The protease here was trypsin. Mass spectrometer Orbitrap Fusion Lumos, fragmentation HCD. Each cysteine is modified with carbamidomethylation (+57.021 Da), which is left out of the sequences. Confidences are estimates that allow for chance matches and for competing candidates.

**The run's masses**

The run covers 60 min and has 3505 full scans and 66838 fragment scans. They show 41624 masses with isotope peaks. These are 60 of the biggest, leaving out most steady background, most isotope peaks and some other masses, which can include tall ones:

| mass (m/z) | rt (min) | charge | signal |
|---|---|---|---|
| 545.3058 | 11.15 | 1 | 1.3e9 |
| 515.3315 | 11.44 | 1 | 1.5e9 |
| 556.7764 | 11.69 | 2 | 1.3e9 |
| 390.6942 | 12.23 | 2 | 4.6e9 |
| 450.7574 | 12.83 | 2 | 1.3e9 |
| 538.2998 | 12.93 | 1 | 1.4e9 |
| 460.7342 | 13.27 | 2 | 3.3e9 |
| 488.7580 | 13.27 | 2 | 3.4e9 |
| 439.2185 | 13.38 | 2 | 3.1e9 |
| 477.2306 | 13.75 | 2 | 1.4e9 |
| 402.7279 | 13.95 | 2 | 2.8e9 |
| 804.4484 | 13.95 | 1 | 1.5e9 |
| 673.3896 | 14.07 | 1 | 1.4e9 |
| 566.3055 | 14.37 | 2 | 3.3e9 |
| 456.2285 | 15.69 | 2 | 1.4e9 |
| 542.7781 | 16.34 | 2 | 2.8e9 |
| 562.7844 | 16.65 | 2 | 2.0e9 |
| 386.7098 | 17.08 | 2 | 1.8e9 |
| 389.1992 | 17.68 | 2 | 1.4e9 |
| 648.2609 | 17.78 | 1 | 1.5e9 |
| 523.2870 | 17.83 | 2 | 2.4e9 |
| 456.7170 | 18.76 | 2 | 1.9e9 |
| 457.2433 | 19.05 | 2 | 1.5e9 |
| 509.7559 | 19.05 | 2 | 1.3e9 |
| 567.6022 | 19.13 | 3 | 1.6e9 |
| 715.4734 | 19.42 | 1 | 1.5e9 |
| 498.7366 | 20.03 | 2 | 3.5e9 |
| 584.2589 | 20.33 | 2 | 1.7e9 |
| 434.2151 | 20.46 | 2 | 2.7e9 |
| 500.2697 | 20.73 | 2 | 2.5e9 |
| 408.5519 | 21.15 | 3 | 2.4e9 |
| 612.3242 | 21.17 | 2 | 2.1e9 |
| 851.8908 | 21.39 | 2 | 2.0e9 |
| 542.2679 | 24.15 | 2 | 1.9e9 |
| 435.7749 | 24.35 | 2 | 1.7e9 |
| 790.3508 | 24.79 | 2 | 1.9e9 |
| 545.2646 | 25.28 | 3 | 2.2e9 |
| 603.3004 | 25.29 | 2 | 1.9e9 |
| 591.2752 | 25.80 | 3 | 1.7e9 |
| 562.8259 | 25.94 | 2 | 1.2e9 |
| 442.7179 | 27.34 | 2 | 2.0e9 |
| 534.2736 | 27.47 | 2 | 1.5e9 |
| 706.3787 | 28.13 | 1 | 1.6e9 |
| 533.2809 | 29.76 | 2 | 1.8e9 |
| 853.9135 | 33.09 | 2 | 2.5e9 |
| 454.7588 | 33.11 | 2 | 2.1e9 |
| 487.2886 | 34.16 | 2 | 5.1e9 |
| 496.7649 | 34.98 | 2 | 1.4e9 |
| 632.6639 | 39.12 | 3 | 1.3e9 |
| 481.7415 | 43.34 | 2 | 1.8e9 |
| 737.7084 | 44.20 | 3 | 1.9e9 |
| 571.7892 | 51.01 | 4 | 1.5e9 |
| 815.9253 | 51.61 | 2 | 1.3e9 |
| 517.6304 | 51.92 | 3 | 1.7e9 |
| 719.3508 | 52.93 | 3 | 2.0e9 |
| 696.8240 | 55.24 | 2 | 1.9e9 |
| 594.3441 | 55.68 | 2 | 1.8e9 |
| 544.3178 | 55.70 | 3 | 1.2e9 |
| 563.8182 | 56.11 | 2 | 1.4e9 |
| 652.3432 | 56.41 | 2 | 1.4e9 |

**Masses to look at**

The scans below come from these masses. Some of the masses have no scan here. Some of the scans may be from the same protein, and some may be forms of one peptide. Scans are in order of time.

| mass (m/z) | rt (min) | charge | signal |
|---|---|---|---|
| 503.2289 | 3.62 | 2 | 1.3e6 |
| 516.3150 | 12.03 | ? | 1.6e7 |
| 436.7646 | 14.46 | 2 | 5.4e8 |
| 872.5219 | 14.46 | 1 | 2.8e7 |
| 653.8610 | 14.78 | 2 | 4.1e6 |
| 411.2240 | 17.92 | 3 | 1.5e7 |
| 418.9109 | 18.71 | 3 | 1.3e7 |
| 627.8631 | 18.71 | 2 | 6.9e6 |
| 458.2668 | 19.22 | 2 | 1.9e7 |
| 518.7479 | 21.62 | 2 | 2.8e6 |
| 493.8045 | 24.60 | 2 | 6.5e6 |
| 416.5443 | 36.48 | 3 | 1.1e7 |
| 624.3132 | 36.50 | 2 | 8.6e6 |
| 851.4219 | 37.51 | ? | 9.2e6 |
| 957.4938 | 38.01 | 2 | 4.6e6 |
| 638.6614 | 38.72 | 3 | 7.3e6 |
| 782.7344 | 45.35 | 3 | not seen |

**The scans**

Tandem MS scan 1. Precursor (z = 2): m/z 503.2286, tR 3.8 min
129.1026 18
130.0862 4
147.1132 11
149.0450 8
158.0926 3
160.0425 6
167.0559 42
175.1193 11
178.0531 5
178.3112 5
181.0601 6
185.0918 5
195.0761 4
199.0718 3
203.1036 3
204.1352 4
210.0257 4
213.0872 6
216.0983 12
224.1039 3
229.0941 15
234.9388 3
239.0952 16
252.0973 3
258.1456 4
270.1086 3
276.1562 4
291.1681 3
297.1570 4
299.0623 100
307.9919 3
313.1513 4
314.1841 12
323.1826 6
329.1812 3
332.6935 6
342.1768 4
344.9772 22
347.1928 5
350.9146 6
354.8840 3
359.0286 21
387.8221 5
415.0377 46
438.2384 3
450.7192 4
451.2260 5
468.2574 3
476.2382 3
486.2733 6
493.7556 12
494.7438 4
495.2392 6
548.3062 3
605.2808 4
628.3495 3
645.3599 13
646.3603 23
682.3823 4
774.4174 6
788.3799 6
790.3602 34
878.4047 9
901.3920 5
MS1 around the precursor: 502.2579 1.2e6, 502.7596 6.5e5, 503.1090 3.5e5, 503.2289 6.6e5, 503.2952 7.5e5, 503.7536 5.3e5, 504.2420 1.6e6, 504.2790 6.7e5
Proposed sequence: SQGQEEAEK [0.90]
Identified fragments: 129.1026 [y1-H2O] | 130.0862 [y1-NH3] | 147.1132 [y1] | 199.0718 [b2-NH3] | 216.0983 [b2] | 258.1456 [y2-H2O] | 276.1562 [y2] | 329.1812 [y3-H2O] | 347.1928 [y3] | 476.2382 [y4] | 605.2808 [y5] | 790.3602 [y7] | 901.3920 [y8-NH3]

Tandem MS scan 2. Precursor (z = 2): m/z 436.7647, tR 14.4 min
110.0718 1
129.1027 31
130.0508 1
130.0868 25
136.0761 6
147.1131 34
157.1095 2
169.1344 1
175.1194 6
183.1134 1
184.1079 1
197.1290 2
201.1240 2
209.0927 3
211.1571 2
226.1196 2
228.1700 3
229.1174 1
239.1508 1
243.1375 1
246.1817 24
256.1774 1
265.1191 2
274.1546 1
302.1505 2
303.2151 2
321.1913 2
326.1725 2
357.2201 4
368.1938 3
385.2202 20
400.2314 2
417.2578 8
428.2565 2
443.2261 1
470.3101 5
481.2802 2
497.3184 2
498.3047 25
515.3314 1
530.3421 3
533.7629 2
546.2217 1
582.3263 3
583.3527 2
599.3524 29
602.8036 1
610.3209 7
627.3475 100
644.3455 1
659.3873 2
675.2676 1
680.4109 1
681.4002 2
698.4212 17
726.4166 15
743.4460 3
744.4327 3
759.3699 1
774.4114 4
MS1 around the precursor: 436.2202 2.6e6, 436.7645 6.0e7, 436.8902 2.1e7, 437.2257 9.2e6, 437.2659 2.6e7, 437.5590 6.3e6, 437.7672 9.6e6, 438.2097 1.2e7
Proposed sequence: RVEIEVK [0.99]
Identified fragments: 129.1027 [y1-H2O] | 130.0868 [y1-NH3] | 147.1131 [y1] | 201.1240 [int(VE-CO)] | 228.1700 [y2-H2O] | 229.1174 [int(VE)] | 239.1508 [b2-NH3] | 246.1817 [y2] | 256.1774 [b2] | 368.1938 [b3-NH3] | 385.2202 [b3] | 470.3101 [a4] | 481.2802 [b4-NH3] | 498.3047 [b4] | 599.3524 [a5] | 610.3209 [b5-NH3] | 627.3475 [b5] | 698.4212 [a6] | 726.4166 [b6]
Likely co-fragmented peptide: NKYEDEINKR, 3+, precursor 436.89. Ions: 175.1194 [y1] | 303.2151 [y2] | 417.2578 [y3] | 530.3421 [y4] | 659.3873 [y5] | 774.4114 [y6]

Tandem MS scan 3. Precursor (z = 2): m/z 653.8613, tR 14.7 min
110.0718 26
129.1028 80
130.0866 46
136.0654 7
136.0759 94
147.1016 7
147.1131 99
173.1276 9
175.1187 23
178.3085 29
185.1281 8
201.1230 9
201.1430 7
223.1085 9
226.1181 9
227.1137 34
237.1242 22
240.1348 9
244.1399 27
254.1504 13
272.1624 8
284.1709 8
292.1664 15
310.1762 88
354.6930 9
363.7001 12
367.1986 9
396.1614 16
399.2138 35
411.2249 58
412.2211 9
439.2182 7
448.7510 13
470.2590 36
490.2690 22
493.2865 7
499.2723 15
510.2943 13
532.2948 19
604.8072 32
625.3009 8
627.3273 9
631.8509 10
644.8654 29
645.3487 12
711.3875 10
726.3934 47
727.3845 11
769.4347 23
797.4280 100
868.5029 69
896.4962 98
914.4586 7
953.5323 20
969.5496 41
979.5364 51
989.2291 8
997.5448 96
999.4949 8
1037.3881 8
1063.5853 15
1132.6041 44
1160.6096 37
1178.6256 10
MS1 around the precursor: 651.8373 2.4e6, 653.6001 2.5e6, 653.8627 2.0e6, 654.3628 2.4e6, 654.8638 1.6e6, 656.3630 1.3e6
Proposed sequence: SRPQGTVAVTYK [0.99]
Identified fragments: 129.1028 [y1-H2O] | 130.0866 [y1-NH3] | 136.0759 [Imm-Y] | 147.1131 [y1] | 173.1276 [int(TV-CO)] | 201.1230 [int(TV)] | 226.1181 [int(PQ)] | 227.1137 [b2-NH3] | 244.1399 [b2] | 254.1504 [int(TVA-H2O)] | 272.1624 [int(TVA)] | 292.1664 [y2-H2O] | 310.1762 [y2] | 354.6930 [b7-H2O^2] | 363.7001 [b7^2] | 399.2138 [b8^2] | 411.2249 [y3] | 448.7510 [b9^2] | 490.2690 [b10-H2O^2] | 499.2723 [b10^2] | 510.2943 [y4] | 532.2948 [y10^2] | 627.3273 [b6] | 645.3487 [prec-NH3^2] | 726.3934 [b7] | 769.4347 [a8] | 797.4280 [b8] | 868.5029 [a9] | 896.4962 [b9] | 969.5496 [a10] | 979.5364 [b10-H2O] | 997.5448 [b10] | 1063.5853 [y10] | 1160.6096 [b11]

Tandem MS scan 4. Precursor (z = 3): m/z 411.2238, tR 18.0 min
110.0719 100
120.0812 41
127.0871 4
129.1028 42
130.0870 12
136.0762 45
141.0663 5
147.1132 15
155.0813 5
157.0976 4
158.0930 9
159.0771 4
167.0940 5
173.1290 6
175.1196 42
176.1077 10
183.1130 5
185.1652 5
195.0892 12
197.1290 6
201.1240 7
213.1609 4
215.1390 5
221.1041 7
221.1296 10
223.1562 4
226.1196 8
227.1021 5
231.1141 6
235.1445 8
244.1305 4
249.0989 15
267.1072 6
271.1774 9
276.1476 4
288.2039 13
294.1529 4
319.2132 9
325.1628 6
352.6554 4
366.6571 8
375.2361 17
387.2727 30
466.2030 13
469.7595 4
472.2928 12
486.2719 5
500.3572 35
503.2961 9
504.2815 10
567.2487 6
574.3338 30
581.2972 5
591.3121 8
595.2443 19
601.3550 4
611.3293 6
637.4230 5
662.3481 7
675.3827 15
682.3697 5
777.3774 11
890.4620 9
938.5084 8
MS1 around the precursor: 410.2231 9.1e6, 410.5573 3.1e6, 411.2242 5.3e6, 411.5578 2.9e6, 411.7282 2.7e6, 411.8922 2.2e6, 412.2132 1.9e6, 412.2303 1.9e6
Proposed sequence: HGVGDEHIVLR [0.99]
Identified fragments: 110.0719 [Imm-H] | 129.1028 [int(GV-CO)] | 157.0976 [int(GV)] | 158.0930 [y1-NH3] | 167.0940 [a2] | 175.1196 [y1] | 185.1652 [int(IV-CO)] | 195.0892 [b2] | 213.1609 [int(IV)] | 249.0989 [int(EH-H2O)] | 267.1072 [int(EH)] | 271.1774 [y2-NH3] | 276.1476 [b3-H2O] | 288.2039 [y2] | 294.1529 [b3] | 319.2132 [y5^2] | 366.6571 [b7^2] | 387.2727 [y3] | 466.2030 [b5] | 469.7595 [y8^2] | 500.3572 [y4] | 595.2443 [b6] | 637.4230 [y5] | 938.5084 [y8]
Likely co-fragmented peptide: VDKLDASESLR, 3+, precursor 411.56. Ions: 375.2361 [y3] | 504.2815 [y4] | 591.3121 [y5] | 662.3481 [y6] | 777.3774 [y7] | 890.4620 [y8]

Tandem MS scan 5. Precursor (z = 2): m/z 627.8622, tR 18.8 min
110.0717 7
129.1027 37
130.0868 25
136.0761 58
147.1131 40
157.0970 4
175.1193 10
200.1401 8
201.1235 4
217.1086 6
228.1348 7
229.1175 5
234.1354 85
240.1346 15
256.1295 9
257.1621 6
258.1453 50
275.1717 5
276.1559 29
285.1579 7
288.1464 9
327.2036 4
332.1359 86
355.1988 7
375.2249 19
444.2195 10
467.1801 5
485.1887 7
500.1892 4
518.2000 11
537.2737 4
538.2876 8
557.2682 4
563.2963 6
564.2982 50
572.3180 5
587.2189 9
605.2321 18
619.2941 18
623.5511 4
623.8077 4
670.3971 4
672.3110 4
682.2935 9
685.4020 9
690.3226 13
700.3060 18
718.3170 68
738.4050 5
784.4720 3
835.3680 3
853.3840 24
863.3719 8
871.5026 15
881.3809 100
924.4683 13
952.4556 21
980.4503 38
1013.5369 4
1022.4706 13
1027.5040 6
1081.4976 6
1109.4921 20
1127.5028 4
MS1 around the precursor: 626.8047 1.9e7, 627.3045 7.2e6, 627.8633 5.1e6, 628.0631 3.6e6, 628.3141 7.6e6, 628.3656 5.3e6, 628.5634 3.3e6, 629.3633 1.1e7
Proposed sequence: VGAGVSVLKPGDR [0.90]
Identified fragments: 129.1027 [a2] | 157.0970 [b2] | 175.1193 [y1] | 200.1401 [a3] | 228.1348 [b3] | 257.1621 [a4] | 285.1579 [b4] | 444.2195 [y4] | 572.3180 [y5] | 685.4020 [y6] | 784.4720 [y7] | 871.5026 [y8]

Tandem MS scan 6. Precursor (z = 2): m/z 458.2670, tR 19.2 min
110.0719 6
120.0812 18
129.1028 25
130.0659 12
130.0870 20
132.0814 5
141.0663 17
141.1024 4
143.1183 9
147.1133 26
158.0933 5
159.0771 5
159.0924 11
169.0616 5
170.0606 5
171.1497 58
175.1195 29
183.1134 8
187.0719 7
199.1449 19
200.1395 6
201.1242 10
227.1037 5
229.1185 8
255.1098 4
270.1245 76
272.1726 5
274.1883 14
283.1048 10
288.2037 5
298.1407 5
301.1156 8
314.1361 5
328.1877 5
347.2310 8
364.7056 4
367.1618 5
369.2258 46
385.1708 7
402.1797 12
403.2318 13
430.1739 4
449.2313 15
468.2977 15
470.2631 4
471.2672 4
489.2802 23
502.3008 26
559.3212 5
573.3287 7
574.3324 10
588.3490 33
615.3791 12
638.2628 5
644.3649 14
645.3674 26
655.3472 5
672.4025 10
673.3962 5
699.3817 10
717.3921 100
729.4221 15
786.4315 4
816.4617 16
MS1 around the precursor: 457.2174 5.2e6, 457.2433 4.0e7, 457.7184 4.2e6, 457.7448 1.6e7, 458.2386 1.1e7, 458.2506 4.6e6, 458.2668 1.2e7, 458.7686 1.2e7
Proposed sequence: VVEVSNLR [0.99]
Identified fragments: 158.0933 [y1-NH3] | 171.1497 [a2] | 175.1195 [y1] | 199.1449 [b2] | 288.2037 [y2] | 328.1877 [b3] | 471.2672 [y4-H2O] | 489.2802 [y4] | 588.3490 [y5] | 699.3817 [y6-H2O] | 717.3921 [y6] | 816.4617 [y7]

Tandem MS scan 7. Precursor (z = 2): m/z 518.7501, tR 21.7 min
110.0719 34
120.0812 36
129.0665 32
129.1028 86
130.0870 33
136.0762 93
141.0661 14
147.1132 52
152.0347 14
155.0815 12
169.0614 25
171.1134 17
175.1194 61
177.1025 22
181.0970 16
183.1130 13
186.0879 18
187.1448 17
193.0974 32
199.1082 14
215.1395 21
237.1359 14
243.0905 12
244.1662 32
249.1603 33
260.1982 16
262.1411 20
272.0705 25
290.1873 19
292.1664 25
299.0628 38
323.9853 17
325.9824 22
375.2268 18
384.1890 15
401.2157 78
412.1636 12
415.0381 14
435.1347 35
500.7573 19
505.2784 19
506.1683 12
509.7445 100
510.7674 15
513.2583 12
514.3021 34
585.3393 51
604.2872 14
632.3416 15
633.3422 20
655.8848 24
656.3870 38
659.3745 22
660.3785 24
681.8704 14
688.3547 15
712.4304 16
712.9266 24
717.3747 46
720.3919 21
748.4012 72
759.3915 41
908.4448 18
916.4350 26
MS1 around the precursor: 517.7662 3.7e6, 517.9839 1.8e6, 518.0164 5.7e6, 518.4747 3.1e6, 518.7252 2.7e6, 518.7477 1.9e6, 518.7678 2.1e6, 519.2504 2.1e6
Proposed sequence: QCYALPER [0.99]
Identified fragments: 136.0762 [Imm-Y] | 175.1194 [y1] | 272.0705 [b2-NH3] | 384.1890 [y3-NH3] | 401.2157 [y3] | 435.1347 [b3-NH3] | 506.1683 [b4-NH3] | 509.7445 [prec-H2O^2] | 514.3021 [y4] | 585.3393 [y5] | 748.4012 [y6] | 908.4448 [y7]

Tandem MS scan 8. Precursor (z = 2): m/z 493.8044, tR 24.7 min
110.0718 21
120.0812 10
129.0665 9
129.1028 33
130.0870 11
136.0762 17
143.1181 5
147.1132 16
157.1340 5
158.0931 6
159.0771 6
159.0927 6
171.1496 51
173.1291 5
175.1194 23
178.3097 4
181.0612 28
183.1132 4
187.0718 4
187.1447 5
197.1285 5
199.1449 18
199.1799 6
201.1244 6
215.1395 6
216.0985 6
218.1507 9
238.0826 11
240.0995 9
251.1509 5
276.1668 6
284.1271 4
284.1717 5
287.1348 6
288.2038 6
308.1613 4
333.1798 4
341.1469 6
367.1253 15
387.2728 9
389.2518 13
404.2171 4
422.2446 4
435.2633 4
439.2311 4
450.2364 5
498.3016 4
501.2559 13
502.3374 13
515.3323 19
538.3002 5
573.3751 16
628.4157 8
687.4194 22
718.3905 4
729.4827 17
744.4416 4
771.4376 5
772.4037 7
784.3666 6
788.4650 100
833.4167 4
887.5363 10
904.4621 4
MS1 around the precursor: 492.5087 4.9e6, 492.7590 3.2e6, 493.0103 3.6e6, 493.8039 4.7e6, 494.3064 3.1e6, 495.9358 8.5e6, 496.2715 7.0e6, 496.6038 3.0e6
Proposed sequence: VVTNALLTR [0.99]
Identified fragments: 158.0931 [y1-NH3] | 171.1496 [a2] | 173.1291 [int(VT-CO)] | 175.1194 [y1] | 183.1132 [int(VT-H2O)] | 187.1447 [int(LT-CO)] | 197.1285 [int(LT-H2O)] | 199.1449 [b2] | 201.1244 [int(VT)] | 215.1395 [int(LT)] | 216.0985 [int(TN)] | 276.1668 [y2] | 287.1348 [int(TNA)] | 389.2518 [y3] | 435.2633 [y8-H2O^2] | 502.3374 [y4] | 573.3751 [y5] | 687.4194 [y6] | 771.4376 [y7-NH3] | 788.4650 [y7] | 887.5363 [y8]

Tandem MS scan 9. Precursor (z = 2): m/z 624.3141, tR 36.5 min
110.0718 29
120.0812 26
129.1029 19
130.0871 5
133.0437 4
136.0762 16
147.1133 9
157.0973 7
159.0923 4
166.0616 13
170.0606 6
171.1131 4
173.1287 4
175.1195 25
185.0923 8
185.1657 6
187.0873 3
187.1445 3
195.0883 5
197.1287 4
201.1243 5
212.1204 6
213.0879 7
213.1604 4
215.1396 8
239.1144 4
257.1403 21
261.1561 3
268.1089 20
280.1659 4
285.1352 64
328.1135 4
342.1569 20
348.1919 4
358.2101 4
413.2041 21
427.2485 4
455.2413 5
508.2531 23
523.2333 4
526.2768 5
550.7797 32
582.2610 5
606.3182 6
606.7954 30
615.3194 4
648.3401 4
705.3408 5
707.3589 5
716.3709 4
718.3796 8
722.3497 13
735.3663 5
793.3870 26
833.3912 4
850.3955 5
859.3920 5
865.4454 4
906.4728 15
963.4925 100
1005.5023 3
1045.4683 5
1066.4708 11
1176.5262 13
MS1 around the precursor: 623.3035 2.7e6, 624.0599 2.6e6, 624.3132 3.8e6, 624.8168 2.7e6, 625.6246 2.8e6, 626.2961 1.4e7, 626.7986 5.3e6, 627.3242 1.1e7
Proposed sequence: FHGLAVDAFDR [0.99]
Identified fragments: 110.0718 [Imm-H] | 120.0812 [Imm-F] | 171.1131 [int(GL)] | 175.1195 [y1] | 195.0883 [int(HG)] | 257.1403 [a2] | 285.1352 [b2] | 342.1569 [b3] | 427.2485 [a4] | 455.2413 [b4] | 508.2531 [y4] | 526.2768 [b5] | 550.7797 [y10^2] | 722.3497 [y6] | 793.3870 [y7] | 906.4728 [y8] | 963.4925 [y9]

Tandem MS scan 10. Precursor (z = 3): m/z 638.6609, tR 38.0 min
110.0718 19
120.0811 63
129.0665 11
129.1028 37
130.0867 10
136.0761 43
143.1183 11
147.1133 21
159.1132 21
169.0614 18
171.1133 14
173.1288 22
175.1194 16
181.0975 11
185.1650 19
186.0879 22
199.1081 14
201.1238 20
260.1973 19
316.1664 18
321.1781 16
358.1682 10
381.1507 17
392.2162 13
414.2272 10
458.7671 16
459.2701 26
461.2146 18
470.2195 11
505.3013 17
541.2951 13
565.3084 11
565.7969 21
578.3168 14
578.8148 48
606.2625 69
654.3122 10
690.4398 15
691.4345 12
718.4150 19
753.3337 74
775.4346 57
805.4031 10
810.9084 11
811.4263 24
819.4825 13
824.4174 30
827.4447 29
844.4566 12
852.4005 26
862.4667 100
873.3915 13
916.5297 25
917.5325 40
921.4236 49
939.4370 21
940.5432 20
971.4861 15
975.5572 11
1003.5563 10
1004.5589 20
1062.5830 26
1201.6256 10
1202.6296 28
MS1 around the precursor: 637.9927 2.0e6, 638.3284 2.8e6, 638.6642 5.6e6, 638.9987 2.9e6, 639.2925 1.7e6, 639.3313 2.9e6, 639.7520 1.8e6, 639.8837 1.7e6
Proposed sequence: HQDPGAFVSISGGGVLASSK [0.99]
Identified fragments: 110.0718 [Imm-H] | 120.0811 [Imm-F] | 129.0665 [int(GA)] | 129.1028 [y1-H2O] | 130.0867 [y1-NH3] | 147.1133 [y1] | 173.1288 [int(SI-CO)] | 201.1238 [int(SI)] | 321.1781 [y3] | 381.1507 [b3] | 392.2162 [y4] | 461.2146 [b9-H2O^2] | 470.2195 [b9^2] | 505.3013 [y5] | 606.2625 [b6] | 718.4150 [y8] | 753.3337 [b7] | 775.4346 [y9] | 844.4566 [y10-H2O] | 852.4005 [b8] | 862.4667 [y10] | 921.4236 [b9-H2O] | 939.4370 [b9] | 975.5572 [y11] | 1062.5830 [y12]

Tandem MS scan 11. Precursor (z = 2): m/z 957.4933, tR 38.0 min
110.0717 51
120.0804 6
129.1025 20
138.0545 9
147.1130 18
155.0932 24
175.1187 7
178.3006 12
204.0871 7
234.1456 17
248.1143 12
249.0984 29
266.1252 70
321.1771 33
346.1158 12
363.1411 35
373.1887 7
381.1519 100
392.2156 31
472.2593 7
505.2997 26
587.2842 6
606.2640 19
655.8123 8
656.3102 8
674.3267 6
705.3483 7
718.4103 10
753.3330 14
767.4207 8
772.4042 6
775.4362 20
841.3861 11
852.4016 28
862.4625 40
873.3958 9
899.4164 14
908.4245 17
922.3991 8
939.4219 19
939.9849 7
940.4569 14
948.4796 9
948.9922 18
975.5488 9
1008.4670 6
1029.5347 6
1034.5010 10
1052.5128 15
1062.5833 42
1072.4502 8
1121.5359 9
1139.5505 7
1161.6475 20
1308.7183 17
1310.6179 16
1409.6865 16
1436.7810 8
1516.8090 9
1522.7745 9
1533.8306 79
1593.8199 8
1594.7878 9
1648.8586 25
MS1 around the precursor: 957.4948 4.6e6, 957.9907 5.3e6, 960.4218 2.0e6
The same neutral mass as scan 10, at another charge and at about the same time. Shared peaks include that scan's y3, y4, y5, y8, y9, y10, y11 and y12.
Proposed sequence: HQDPGAFVSISGGGVLASSK [0.99]
Identified fragments: 110.0717 [Imm-H] | 120.0804 [Imm-F] | 129.1025 [y1-H2O] | 147.1130 [y1] | 234.1456 [y2] | 248.1143 [b2-H2O] | 249.0984 [b2-NH3] | 266.1252 [b2] | 321.1771 [y3] | 363.1411 [b3-H2O] | 373.1887 [int(PGAF)] | 381.1519 [b3] | 392.2156 [y4] | 472.2593 [int(PGAFV)] | 505.2997 [y5] | 606.2640 [b6] | 655.8123 [b14^2] | 656.3102 [b14^2+i] | 705.3483 [b15^2] | 718.4103 [y8] | 753.3330 [b7] | 767.4207 [y17^2] | 775.4362 [y9] | 852.4016 [b8] | 862.4625 [y10] | 922.3991 [b9-NH3] | 948.4796 [prec-H2O^2] | 975.5488 [y11] | 1034.5010 [b10-H2O] | 1052.5128 [b10] | 1062.5833 [y12] | 1121.5359 [b11-H2O] | 1139.5505 [b11] | 1161.6475 [y13] | 1308.7183 [y14] | 1310.6179 [b14] | 1409.6865 [b15] | 1436.7810 [y16] | 1516.8090 [y17-NH3] | 1522.7745 [b16] | 1533.8306 [y17] | 1593.8199 [b17] | 1648.8586 [y18]

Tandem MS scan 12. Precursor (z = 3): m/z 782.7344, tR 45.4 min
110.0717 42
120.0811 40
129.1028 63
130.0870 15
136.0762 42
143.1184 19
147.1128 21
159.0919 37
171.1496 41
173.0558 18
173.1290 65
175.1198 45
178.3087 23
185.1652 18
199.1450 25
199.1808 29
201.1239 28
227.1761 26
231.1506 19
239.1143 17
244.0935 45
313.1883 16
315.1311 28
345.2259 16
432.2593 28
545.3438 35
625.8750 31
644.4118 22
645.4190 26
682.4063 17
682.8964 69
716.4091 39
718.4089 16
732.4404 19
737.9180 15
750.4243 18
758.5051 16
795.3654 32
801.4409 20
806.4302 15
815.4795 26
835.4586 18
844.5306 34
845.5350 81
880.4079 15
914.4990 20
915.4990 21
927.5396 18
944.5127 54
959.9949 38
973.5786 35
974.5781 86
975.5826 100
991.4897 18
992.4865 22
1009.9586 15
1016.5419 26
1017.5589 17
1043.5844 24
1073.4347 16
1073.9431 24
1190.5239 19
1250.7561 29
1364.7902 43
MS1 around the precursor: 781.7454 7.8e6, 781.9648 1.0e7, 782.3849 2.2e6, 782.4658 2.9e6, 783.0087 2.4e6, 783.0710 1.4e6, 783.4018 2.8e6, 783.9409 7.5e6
Proposed sequence: DGAALGYSHGFNIVEVGEQVRK [0.99]
Identified fragments: 110.0717 [Imm-H] | 120.0811 [Imm-F] | 129.1028 [y1-H2O] | 130.0870 [y1-NH3] | 136.0762 [Imm-Y] | 147.1128 [y1] | 173.0558 [b2] | 244.0935 [b3] | 313.1883 [int(GAAL)] | 315.1311 [b4] | 716.4091 [y6] | 737.9180 [y13^2] | 806.4302 [y14^2] | 815.4795 [y7] | 944.5127 [y8] | 959.9949 [y17^2] | 1016.5419 [y18^2] | 1043.5844 [y9] | 1190.5239 [b12]

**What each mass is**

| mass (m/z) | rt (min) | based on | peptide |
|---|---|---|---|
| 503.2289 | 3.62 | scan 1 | SQGQEEAEK |
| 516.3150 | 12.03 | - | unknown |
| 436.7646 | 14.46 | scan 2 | RVEIEVK |
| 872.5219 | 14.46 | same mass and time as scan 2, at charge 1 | RVEIEVK |
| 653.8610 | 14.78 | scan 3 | SRPQGTVAVTYK |
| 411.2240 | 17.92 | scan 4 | HGVGDEHIVLR |
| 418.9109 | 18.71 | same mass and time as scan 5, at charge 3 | VGAGVSVLKPGDR |
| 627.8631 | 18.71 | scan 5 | VGAGVSVLKPGDR |
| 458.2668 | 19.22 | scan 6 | VVEVSNLR |
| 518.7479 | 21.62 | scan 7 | QCYALPER |
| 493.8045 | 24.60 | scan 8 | VVTNALLTR |
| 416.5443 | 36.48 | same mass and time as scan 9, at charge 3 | FHGLAVDAFDR |
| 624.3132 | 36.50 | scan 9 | FHGLAVDAFDR |
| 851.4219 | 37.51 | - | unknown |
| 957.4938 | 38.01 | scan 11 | HQDPGAFVSISGGGVLASSK |
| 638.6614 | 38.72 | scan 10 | HQDPGAFVSISGGGVLASSK |
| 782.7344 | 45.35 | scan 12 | DGAALGYSHGFNIVEVGEQVRK |